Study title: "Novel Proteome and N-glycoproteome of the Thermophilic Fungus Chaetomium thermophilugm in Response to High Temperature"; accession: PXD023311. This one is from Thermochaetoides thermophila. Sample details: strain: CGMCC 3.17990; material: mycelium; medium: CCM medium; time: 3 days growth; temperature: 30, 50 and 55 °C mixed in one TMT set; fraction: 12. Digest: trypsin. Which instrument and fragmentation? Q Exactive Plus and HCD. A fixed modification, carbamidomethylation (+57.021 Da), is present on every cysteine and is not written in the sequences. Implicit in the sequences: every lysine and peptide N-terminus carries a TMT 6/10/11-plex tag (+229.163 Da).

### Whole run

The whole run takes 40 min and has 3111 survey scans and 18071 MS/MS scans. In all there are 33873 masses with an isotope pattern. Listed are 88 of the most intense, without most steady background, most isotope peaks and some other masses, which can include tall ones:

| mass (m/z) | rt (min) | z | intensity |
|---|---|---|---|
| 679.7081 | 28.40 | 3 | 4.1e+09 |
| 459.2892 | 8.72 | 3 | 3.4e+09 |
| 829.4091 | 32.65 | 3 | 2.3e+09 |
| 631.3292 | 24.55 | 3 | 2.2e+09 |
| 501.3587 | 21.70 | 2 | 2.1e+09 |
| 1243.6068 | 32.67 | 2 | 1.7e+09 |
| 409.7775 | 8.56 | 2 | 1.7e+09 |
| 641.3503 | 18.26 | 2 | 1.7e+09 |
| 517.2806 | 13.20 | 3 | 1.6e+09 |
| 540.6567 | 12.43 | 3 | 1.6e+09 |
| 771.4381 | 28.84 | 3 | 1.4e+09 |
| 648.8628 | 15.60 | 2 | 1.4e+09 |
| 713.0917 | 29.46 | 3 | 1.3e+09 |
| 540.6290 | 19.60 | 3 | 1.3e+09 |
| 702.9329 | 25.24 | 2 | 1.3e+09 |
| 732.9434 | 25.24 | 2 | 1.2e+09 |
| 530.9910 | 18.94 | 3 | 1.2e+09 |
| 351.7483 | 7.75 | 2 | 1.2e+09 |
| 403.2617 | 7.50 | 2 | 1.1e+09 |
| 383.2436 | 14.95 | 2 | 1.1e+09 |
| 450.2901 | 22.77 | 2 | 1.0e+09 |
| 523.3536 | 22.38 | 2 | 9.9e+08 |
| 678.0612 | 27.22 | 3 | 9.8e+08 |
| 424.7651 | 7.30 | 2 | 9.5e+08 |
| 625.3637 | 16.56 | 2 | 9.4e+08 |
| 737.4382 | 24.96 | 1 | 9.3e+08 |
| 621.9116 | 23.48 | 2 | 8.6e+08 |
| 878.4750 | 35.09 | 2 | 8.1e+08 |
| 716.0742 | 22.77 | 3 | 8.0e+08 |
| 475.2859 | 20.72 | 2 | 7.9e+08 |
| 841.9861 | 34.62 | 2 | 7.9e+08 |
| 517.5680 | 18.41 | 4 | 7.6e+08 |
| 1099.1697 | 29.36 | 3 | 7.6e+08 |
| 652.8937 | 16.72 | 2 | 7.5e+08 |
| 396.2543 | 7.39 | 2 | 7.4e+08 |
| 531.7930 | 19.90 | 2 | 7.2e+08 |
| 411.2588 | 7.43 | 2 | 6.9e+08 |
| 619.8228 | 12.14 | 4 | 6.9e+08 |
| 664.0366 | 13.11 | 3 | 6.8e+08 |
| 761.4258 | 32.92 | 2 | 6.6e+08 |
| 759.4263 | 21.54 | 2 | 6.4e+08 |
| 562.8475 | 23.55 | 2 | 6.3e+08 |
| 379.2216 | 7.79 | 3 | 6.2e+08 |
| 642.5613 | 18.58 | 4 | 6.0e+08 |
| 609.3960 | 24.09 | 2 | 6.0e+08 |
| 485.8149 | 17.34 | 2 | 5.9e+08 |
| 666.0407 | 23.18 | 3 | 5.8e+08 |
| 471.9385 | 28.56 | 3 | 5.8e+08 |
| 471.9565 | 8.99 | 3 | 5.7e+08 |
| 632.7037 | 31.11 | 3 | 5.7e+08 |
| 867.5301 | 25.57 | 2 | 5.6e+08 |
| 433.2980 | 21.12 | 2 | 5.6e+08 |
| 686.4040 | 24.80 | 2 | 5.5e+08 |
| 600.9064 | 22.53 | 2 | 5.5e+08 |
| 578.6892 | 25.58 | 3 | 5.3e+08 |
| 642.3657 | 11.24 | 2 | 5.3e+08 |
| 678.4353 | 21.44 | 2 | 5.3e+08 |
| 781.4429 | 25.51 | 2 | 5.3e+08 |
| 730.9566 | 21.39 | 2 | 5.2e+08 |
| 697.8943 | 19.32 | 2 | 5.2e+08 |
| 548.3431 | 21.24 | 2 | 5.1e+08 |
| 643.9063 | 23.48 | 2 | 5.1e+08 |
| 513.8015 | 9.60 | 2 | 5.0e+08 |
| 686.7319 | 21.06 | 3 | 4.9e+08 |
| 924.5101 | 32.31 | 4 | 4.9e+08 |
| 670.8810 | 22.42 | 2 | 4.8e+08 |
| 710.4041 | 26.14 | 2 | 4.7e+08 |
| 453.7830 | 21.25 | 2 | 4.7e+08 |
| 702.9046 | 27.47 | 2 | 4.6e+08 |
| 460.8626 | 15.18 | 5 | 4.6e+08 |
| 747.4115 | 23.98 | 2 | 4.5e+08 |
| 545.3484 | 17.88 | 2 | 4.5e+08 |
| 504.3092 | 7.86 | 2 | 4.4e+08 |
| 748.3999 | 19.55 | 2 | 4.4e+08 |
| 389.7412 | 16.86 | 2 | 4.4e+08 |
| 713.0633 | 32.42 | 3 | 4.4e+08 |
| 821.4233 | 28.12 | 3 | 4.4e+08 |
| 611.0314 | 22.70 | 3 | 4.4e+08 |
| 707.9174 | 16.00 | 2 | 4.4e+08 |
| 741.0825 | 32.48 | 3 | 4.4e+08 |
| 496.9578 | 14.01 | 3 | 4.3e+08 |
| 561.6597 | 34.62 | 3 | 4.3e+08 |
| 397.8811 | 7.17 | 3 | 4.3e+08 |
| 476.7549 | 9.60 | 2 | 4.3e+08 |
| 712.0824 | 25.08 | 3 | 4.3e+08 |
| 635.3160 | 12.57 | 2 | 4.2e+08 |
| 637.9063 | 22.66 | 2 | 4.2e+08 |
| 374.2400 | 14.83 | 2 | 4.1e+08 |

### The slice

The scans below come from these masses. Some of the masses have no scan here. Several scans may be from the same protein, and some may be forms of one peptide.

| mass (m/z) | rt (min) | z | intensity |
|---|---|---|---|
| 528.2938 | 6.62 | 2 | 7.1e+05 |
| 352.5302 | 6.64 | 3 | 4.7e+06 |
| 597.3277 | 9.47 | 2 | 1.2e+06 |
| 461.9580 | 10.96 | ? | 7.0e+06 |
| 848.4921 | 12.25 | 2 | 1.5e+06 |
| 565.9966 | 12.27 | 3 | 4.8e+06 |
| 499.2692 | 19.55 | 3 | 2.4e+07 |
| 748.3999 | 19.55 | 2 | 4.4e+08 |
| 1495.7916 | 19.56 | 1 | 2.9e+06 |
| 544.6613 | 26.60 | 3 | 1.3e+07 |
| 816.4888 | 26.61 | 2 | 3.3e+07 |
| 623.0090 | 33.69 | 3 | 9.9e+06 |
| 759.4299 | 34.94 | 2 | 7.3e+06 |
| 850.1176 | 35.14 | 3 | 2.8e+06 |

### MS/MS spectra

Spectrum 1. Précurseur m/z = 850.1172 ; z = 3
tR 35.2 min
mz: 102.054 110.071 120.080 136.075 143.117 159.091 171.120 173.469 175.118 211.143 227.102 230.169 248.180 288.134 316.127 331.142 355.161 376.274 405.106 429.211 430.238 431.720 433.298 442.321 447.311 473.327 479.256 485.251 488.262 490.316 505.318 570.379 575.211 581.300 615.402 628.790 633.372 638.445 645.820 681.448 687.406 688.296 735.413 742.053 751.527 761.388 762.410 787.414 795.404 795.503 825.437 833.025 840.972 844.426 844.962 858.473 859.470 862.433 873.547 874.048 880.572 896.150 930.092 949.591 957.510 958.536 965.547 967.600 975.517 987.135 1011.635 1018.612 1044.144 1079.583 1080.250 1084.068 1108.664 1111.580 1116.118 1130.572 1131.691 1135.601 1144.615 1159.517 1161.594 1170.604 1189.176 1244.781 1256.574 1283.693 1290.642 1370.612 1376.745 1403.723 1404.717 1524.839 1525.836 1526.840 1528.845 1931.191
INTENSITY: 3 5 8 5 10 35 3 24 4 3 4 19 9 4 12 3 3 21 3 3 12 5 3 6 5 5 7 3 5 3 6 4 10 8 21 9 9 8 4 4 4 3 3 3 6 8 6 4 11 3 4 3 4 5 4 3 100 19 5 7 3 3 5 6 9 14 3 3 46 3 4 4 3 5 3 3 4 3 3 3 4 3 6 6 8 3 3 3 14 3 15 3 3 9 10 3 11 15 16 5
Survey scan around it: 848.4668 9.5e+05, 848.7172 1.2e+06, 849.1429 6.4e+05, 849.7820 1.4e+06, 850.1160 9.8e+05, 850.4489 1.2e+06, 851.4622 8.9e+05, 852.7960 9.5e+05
Leading candidate: SETVDTIWELWVPEQEK with an M+1 precursor [99%]
Protein: Leucine carboxyl methyltransferase 1 (CTHT_0034300, G0S661, Chaetomium thermophilum)
Marked peaks: imm(E) 102.054, imm(W) 159.091, int. PE 227.102, whole tag 230.169, int. WE-CO 288.134, int. WE 316.127, int. PEQ 355.161, y1 376.274, int. IWE 429.211, y5++ 430.238, y2 505.318, y3 633.372, b5 761.388, y4 762.410, b6-H2O 844.426, y5 859.470, b6 862.433, b7-H2O 957.510, y6 958.536, b7 975.517, y7 1144.615, b8 1161.594, b9 1290.642, b10 1403.723, b10 M+1 1404.717

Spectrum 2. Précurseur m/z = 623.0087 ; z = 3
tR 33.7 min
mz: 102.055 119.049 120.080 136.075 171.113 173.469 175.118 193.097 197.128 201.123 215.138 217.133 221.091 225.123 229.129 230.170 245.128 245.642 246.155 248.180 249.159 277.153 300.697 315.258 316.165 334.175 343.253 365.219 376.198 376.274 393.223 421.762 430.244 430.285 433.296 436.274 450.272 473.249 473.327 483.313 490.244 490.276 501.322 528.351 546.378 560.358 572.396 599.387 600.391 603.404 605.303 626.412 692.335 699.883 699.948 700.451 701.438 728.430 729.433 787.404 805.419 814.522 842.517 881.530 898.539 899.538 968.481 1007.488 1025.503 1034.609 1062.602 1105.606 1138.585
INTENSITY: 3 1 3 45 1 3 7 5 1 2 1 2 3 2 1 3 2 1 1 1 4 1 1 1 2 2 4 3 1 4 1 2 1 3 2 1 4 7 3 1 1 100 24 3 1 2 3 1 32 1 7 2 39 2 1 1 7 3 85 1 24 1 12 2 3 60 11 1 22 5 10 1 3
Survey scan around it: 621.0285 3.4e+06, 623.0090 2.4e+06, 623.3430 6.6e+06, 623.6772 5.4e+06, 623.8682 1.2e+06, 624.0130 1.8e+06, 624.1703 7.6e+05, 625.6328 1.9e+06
Leading candidate: LSAVELGYLSDPFAR [99%]
Protein: Leucine carboxyl methyltransferase 1 (CTHT_0034300, G0S661, Chaetomium thermophilum)
Marked peaks: imm(E) 102.055, imm(F) 120.080, imm(Y) 136.075, int. AV 171.113, y1 175.118, int. GY-CO 193.097, int. LS 201.123, int. PF-CO 217.133, int. GY 221.091, y2-NH3 229.129, whole tag 230.170, int. PF 245.128, y4++ 245.642, y2 246.155, int. YL-CO 249.159, int. YL 277.153, a1 315.258, int. PFA 316.165, int. LGY 334.175, b1 343.253, y3-NH3 376.198, y3 393.223, b2 430.285, y4-NH3 473.249, a3 473.327, b3-H2O 483.313, y4 490.276, b3 501.322, a4 572.396, b4 600.391, y5 605.303, y6 692.335, a5 701.438, b5 729.433, y7-H2O 787.404, y7 805.419, a6 814.522, b6 842.517, b7-H2O 881.530, b7 899.538, y8 968.481, y9-H2O 1007.488, y9 1025.503, a8 1034.609, b8 1062.602, y10 1138.585

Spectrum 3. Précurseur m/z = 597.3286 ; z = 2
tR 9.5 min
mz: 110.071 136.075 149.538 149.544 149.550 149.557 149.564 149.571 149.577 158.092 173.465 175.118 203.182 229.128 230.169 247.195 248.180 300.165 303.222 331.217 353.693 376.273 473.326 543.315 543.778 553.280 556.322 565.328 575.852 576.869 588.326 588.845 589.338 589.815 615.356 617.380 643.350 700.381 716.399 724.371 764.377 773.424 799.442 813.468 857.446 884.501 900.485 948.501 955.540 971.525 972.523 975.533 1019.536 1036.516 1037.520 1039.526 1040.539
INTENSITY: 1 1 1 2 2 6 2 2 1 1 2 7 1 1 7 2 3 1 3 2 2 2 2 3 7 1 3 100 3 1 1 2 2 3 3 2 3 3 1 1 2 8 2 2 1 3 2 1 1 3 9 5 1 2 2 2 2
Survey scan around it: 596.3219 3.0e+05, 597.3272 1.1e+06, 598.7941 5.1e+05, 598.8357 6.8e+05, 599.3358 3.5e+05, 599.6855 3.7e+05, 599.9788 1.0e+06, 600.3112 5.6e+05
Leading candidate: TM[Oxidation]TANLAAR [90%]
Protein: Leucine carboxyl methyltransferase 1 (CTHT_0034300, G0S661, Chaetomium thermophilum)
Marked peaks: y1-NH3 158.092, y1 175.118, y2-NH3 229.128, whole tag 230.169, y3-NH3 300.165, a1 303.222, b1 331.217, parent-CH4SO++ 565.328, parent-H2O++ 588.326, y6 615.356, b5-CH4SO 700.381, y7 716.399, b5 764.377, y8-CH4SO 799.442, b6-CH4SO 813.468, b7-CH4SO 884.501, b7 948.501, b8-CH4SO 955.540, b8 1019.536

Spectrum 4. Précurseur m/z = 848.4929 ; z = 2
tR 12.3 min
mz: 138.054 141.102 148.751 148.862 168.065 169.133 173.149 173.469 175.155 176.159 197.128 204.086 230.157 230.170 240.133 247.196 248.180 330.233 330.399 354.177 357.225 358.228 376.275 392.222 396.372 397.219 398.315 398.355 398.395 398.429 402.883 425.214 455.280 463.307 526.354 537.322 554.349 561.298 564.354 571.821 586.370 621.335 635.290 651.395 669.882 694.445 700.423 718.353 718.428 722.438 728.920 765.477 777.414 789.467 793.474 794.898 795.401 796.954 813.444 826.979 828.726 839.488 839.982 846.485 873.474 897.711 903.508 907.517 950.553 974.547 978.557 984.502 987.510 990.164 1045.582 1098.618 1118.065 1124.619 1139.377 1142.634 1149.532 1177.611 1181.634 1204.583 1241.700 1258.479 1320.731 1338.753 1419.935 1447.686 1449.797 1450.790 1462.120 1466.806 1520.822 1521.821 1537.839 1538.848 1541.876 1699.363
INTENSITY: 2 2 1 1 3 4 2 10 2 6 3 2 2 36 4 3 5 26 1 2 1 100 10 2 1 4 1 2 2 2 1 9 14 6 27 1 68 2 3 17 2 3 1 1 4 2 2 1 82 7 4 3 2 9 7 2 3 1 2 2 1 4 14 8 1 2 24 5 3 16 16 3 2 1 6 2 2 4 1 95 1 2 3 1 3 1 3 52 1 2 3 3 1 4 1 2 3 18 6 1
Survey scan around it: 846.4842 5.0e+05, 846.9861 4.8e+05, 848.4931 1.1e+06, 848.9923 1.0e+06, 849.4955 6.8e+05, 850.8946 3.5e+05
Leading candidate: QPVPAAGGAPGTSK [99%]
Protein: Protein GET1 (GET1, G0S1H2, Chaetomium thermophilum)
Marked peaks: int. PV-CO 169.133, int. PV 197.128, whole tag 230.170, int. PAA 240.133, a1 330.233, int. PAAGG 354.177, b1 358.228, y1 376.275, int. PAAGGA 425.214, b2 455.280, y2 463.307, a3 526.354, b3-NH3 537.322, b3 554.349, y3 564.354, y11++ 571.821, b4 651.395, y13++ 669.882, a5 694.445, y5-H2O 700.423, y5 718.428, b5 722.438, a6 765.477, y6 789.467, b6 793.474, parent-H2O++ 839.488, parent-NH3++ 839.982, y7 846.485, y8 903.508, b8 907.517, a9 950.553, y9 974.547, b9 978.557, y10 1045.582, y11-H2O 1124.619, y11 1142.634, y12 1241.700, y13 1338.753

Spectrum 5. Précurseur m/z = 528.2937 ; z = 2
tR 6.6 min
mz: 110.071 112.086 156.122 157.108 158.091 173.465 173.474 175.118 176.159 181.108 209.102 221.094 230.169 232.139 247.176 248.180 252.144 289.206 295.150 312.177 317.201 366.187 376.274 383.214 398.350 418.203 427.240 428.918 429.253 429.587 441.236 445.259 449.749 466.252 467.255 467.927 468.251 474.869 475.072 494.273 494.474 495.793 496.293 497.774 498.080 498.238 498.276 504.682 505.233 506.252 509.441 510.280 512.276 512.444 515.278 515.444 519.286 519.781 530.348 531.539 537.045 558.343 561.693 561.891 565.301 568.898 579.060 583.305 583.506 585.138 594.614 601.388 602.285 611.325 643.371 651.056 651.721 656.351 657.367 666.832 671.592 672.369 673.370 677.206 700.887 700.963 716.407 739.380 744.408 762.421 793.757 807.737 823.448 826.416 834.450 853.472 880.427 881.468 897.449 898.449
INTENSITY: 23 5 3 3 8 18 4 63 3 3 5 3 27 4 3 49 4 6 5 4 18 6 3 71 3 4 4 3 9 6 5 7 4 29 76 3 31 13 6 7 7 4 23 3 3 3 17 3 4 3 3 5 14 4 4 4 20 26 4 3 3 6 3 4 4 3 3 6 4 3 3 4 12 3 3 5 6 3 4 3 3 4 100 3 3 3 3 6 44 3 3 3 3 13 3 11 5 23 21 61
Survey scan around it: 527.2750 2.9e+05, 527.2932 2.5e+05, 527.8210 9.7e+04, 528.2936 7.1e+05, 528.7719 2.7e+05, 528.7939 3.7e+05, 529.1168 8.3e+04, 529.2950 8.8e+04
Leading candidate: SQLDAHR [99%]
Protein: Protein GET1 (GET1, G0S1H2, Chaetomium thermophilum)
Marked peaks: imm(H) 110.071, imm(R-NH3) 112.086, y1-H2O 157.108, y1-NH3 158.091, y1 175.118, int. AH-CO 181.108, int. AH 209.102, whole tag 230.169, a1 289.206, y2-NH3 295.150, y2 312.177, b1 317.201, y3-NH3 366.187, y3 383.214, b6++ 441.236, b2 445.259, y4 498.238, parent-H2O++ 519.286, parent-NH3++ 519.781, a3 530.348, b3 558.343, y5 611.325, b4 673.370, a5 716.407, y6 739.380, b5 744.408, a6 853.472, b6 881.468

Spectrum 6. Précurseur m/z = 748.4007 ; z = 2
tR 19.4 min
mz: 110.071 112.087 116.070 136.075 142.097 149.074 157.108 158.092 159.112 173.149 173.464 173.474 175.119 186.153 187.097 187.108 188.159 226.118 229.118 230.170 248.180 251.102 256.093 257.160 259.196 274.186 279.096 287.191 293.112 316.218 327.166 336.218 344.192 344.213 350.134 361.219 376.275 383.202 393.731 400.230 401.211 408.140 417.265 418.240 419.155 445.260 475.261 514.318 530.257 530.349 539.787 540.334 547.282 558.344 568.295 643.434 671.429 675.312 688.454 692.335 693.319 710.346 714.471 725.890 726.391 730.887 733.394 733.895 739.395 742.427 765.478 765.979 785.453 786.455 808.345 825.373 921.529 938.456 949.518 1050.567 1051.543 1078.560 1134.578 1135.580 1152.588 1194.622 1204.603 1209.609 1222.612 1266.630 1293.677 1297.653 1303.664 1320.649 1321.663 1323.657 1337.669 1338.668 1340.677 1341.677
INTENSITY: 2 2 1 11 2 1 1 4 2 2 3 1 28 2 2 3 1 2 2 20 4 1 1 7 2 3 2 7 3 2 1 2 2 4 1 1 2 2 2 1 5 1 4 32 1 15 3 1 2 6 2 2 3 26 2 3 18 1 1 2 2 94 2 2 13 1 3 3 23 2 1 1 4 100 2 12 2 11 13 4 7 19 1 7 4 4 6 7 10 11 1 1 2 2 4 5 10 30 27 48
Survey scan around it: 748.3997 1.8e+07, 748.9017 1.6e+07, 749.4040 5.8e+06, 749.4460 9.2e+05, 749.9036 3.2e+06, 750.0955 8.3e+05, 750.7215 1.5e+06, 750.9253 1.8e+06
Leading candidate: GGTIIDYEGSVR [99%]
Protein: UTP--glucose-1-phosphate uridylyltransferase (CTHT_0053750, G0SBJ0, Chaetomium thermophilum)
Marked peaks: imm(R-NH3) 112.087, imm(Y) 136.075, y1-H2O 157.108, y1-NH3 158.092, int. SV-CO 159.112, y1 175.119, int. SV 187.108, int. ID 229.118, whole tag 230.170, int. DY-CO 251.102, y2-NH3 257.160, a1 259.196, y2 274.186, int. DY 279.096, b1 287.191, int. YE 293.112, a2 316.218, y3-NH3 344.192, b2 344.213, int. YEG 350.134, y3 361.219, y4-H2O 400.230, y4-NH3 401.211, int. DYE 408.140, a3 417.265, y4 418.240, b3 445.260, y5-NH3 530.257, a4 530.349, b4-H2O 540.334, y5 547.282, b4 558.344, a5 643.434, b5 671.429, y6-H2O 692.335, y6-NH3 693.319, y6 710.346, parent-H2O++ 739.395, b6 786.455, y7-NH3 808.345, y7 825.373, a7 921.529, y8 938.456, b7 949.518, a8 1050.567, y9 1051.543, b8 1078.560, y10-H2O 1134.578, b9 1135.580, y10 1152.588, a10 1194.622, b10-H2O 1204.603, y11 1209.609, b10 1222.612, b11-H2O 1303.664

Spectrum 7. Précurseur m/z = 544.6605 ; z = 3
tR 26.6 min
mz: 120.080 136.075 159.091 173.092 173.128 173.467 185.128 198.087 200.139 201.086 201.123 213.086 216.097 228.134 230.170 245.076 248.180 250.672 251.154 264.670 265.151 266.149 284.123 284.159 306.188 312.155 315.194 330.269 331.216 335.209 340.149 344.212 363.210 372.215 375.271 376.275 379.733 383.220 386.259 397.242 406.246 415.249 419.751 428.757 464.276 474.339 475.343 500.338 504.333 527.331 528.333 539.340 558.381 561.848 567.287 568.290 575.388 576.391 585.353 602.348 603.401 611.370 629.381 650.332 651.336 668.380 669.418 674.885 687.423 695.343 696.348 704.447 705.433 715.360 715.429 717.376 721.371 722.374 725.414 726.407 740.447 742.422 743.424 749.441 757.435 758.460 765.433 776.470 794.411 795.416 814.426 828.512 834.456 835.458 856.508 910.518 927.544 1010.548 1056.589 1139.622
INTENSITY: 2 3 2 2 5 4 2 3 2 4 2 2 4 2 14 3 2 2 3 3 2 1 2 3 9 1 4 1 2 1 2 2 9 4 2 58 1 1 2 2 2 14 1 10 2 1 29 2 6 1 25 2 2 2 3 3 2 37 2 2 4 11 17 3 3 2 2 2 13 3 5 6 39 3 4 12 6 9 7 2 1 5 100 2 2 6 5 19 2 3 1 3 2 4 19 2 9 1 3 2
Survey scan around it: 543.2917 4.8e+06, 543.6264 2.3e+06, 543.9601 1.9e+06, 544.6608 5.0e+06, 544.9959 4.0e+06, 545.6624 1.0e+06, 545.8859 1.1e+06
Leading candidate: NALTNLAETVK [99%]
Protein: UTP--glucose-1-phosphate uridylyltransferase (CTHT_0053750, G0SBJ0, Chaetomium thermophilum)
Marked peaks: int. AE-CO 173.092, int. TV-CO 173.128, int. AL 185.128, int. TN-H2O 198.087, int. NL-CO 200.139, int. AE 201.086, int. TV 201.123, int. TN 216.097, int. NL 228.134, whole tag 230.170, b1 344.212, y1 376.275, y5-H2O++ 379.733, b2-H2O 397.242, b2 415.249, y2 475.343, a3 500.338, b3 528.333, y3-H2O 558.381, y3 576.391, b4-H2O 611.370, b4 629.381, y4-H2O 687.423, y4 705.433, a5 715.429, b5-H2O 725.414, b5 743.424, y5-H2O 758.460, y5 776.470, a6 828.512, b6 856.508, b7-NH3 910.518, b7 927.544, b8 1056.589, b9-H2O 1139.622

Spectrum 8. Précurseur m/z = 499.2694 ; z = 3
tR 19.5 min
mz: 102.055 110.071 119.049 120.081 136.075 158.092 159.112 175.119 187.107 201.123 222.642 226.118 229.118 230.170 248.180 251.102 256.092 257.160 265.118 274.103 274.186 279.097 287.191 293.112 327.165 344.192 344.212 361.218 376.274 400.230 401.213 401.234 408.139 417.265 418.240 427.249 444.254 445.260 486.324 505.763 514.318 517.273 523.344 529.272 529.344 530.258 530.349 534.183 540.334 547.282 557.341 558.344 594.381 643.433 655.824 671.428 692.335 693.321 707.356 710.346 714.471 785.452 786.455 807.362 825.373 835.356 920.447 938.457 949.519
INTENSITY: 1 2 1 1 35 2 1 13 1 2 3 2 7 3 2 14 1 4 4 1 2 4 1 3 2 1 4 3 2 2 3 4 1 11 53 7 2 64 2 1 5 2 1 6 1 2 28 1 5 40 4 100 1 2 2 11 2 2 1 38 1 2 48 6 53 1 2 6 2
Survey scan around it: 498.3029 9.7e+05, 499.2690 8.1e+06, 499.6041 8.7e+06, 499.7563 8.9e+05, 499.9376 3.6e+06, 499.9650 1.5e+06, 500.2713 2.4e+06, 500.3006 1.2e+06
The same neutral mass as scan 6, at another charge and at about the same time. The peaks in common include that scan's y1, y2, y3, y4, y5, y6, y7 and y8.
Leading candidate: GGTIIDYEGSVR [99%]
Protein: UTP--glucose-1-phosphate uridylyltransferase (CTHT_0053750, G0SBJ0, Chaetomium thermophilum)
Marked peaks: imm(E) 102.055, imm(Y) 136.075, y1-NH3 158.092, int. SV-CO 159.112, y1 175.119, int. SV 187.107, int. ID-CO 201.123, int. ID 229.118, whole tag 230.170, int. DY-CO 251.102, int. EGS-H2O 256.092, y2-NH3 257.160, int. YE-CO 265.118, int. EGS 274.103, y2 274.186, int. DY 279.097, b1 287.191, int. YE 293.112, y3-NH3 344.192, b2 344.212, y3 361.218, y4-H2O 400.230, y4-NH3 401.213, int. DYE 408.139, a3 417.265, y4 418.240, b3-H2O 427.249, b3 445.260, y9-H2O++ 517.273, y5-H2O 529.272, y5-NH3 530.258, a4 530.349, b4-H2O 540.334, y5 547.282, b4 558.344, a5 643.433, b5 671.428, y6-H2O 692.335, y6-NH3 693.321, y6 710.346, b6 786.455, y7-H2O 807.362, y7 825.373, y8-H2O 920.447, y8 938.457, b7 949.519

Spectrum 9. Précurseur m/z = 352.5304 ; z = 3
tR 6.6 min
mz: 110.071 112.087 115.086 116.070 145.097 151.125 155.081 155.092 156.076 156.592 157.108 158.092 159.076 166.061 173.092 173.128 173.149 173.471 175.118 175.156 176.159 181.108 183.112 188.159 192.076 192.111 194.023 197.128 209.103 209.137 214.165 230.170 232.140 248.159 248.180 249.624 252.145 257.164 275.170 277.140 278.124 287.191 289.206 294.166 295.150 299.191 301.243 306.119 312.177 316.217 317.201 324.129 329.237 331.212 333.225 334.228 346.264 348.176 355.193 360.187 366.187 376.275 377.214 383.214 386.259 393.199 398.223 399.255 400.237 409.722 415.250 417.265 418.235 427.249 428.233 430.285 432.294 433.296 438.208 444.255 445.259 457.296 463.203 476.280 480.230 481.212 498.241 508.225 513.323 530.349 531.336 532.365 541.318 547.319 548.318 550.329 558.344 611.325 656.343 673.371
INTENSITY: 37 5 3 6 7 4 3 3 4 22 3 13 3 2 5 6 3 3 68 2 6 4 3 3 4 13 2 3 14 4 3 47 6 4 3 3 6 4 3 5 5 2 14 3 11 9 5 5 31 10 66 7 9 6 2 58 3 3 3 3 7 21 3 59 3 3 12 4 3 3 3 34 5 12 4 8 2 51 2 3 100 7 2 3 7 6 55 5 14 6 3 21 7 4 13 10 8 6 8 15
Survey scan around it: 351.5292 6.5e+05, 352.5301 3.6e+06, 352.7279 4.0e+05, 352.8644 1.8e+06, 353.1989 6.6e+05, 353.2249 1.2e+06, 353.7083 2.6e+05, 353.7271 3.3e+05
Same neutral mass as scan 5, at another charge and at about the same time. Shared peaks include that scan's b2, b3, b4, y1, y2, y3, y4 and y5.
Leading candidate: SQLDAHR [99%]
Protein: Protein GET1 (GET1, G0S1H2, Chaetomium thermophilum)
Marked peaks: imm(H) 110.071, imm(R-NH3) 112.087, y2++ 156.592, y1-H2O 157.108, y1-NH3 158.092, y1 175.118, int. AH-CO 181.108, y3++ 192.111, int. AH 209.103, whole tag 230.170, y4++ 249.624, a1 289.206, y2-H2O 294.166, y2-NH3 295.150, y2 312.177, b1 317.201, int. DAH 324.129, y3-NH3 366.187, y3 383.214, a2 417.265, b2-H2O 427.249, b2-NH3 428.233, b2 445.259, y4-H2O 480.230, y4-NH3 481.212, y4 498.241, a3 530.349, b3-NH3 541.318, b3 558.344, y5 611.325, b4-NH3 656.343, b4 673.371

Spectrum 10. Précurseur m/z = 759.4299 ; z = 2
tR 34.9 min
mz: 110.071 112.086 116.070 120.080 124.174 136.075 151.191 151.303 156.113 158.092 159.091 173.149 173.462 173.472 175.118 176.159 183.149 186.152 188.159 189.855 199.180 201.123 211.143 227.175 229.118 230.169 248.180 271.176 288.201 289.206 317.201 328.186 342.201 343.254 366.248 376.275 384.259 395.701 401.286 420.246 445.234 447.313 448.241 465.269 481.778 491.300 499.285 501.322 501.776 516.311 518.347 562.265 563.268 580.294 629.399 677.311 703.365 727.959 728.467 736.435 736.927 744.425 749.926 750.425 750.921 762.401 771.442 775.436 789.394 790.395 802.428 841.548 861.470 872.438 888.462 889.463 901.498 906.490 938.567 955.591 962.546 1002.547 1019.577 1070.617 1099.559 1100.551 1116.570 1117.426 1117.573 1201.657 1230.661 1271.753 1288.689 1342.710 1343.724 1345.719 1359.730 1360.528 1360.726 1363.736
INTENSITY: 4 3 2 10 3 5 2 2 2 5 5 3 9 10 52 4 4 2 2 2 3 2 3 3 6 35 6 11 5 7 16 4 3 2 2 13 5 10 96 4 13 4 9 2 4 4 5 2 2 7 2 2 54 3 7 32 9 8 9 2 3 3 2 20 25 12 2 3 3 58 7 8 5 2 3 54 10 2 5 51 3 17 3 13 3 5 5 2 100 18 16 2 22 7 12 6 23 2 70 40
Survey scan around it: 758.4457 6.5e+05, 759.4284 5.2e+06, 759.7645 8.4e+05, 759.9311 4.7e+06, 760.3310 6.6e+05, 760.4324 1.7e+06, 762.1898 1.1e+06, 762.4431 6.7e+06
Leading candidate: SMDNLVIDLLR [99%]
Protein: M7G(5')pppn diphosphatase-like protein (CTHT_0068900, G0SH67, Chaetomium thermophilum)
Marked peaks: imm(R-NH3) 112.086, y1-NH3 158.092, y1 175.118, int. LL-CO 199.180, int. ID-CO 201.123, int. LL 227.175, int. ID 229.118, whole tag 230.169, y2-NH3 271.176, y2 288.201, a1 289.206, b1 317.201, int. VID 328.186, int. IDL 342.201, y3-NH3 384.259, y3 401.286, a2 420.246, b2 448.241, y4-NH3 499.285, y4 516.311, b3 563.268, y5 629.399, b4 677.311, y6 728.467, parent-H2O++ 750.425, parent-NH3++ 750.921, a5 762.401, b5 790.395, y7 841.548, a6 861.470, b6-NH3 872.438, b6 889.463, y8-NH3 938.567, y8 955.591, b7 1002.547, y9 1070.617, b8-H2O 1099.559, b8-NH3 1100.551, b8 1117.573, y10 1201.657, b9 1230.661

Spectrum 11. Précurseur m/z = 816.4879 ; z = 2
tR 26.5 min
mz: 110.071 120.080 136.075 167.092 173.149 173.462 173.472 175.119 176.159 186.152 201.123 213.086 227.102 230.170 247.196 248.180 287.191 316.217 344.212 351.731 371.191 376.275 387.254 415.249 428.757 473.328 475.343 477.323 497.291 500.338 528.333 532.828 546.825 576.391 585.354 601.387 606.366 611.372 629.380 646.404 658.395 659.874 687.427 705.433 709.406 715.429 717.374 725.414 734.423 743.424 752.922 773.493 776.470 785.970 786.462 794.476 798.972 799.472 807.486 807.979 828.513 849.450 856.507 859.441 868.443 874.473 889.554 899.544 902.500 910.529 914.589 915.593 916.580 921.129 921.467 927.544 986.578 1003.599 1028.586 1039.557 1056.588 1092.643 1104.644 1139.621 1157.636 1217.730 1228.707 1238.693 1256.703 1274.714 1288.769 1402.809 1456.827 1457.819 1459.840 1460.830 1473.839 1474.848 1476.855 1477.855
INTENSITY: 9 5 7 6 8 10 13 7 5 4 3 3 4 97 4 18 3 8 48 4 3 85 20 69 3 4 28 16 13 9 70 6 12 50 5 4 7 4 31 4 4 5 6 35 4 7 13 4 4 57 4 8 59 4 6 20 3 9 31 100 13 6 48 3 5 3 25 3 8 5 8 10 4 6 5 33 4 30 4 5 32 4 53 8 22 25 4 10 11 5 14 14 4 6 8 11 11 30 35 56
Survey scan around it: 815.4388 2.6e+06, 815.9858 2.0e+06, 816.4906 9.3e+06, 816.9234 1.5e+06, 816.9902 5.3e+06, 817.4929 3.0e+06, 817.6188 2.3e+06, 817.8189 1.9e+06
The same neutral mass as scan 7, at another charge and at about the same time. The peaks in common include that scan's b6, b7, b8, y1, y2, y3, y4 and y5.
Leading candidate: NALTNLAETVK [99%]
Protein: UTP--glucose-1-phosphate uridylyltransferase (CTHT_0053750, G0SBJ0, Chaetomium thermophilum)
Marked peaks: int. TV 201.123, whole tag 230.170, a1 316.217, b1 344.212, y1 376.275, a2 387.254, b2 415.249, y2 475.343, a3 500.338, b3 528.333, y3 576.391, a4 601.387, b4-H2O 611.372, b4 629.380, y4-H2O 687.427, y4 705.433, a5 715.429, b5-H2O 725.414, b5 743.424, y5 776.470, parent-H2O++ 807.486, parent-NH3++ 807.979, a6 828.513, b6 856.507, y6 889.554, a7 899.544, b7 927.544, y7-NH3 986.578, y7 1003.599, a8 1028.586, b8-NH3 1039.557, b8 1056.588, y8 1104.644, b9-H2O 1139.621, b9 1157.636, y9 1217.730, a10 1228.707, b10-H2O 1238.693, b10 1256.703, y10 1288.769

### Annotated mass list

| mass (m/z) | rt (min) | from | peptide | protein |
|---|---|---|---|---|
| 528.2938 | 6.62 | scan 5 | SQLDAHR | GET1 |
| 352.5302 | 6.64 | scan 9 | SQLDAHR | GET1 |
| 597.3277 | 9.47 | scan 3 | TM[Oxidation]TANLAAR | Leucine carboxyl methyltransferase 1 (G0S661) |
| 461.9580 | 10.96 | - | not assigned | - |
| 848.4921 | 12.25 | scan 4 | QPVPAAGGAPGTSK | GET1 |
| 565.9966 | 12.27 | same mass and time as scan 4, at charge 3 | QPVPAAGGAPGTSK | GET1 |
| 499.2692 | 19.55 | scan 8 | GGTIIDYEGSVR | UTP--glucose-1-phosphate uridylyltransferase (G0SBJ0) |
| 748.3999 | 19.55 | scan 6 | GGTIIDYEGSVR | UTP--glucose-1-phosphate uridylyltransferase (G0SBJ0) |
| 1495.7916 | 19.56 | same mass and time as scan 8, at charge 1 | GGTIIDYEGSVR | UTP--glucose-1-phosphate uridylyltransferase (G0SBJ0) |
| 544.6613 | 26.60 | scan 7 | NALTNLAETVK | UTP--glucose-1-phosphate uridylyltransferase (G0SBJ0) |
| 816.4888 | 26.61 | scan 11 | NALTNLAETVK | UTP--glucose-1-phosphate uridylyltransferase (G0SBJ0) |
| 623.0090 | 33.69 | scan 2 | LSAVELGYLSDPFAR | Leucine carboxyl methyltransferase 1 (G0S661) |
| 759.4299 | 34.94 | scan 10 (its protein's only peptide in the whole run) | SMDNLVIDLLR | M7G(5')pppn diphosphatase-like protein (G0SH67) (rests on one peptide) |
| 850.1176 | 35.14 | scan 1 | SETVDTIWELWVPEQEK with an M+1 precursor | Leucine carboxyl methyltransferase 1 (G0S661) |

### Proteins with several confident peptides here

- Scans 1, 2 and 3: 3 peptides of Leucine carboxyl methyltransferase 1 (CTHT_0034300, G0S661, Chaetomium thermophilum). These scans cover residues 77-91, 291-299 and 330-346 of its 406 residues.
- Scans 4, 5 and 9: 2 peptides of Protein GET1 (GET1, G0S1H2, Chaetomium thermophilum). These scans cover residues 93-99 and 193-206 of its 209 residues.
- Scans 6, 7, 8 and 11: 2 peptides of UTP--glucose-1-phosphate uridylyltransferase (CTHT_0053750, G0SBJ0, Chaetomium thermophilum). These scans cover residues 131-141 and 381-392 of its 602 residues.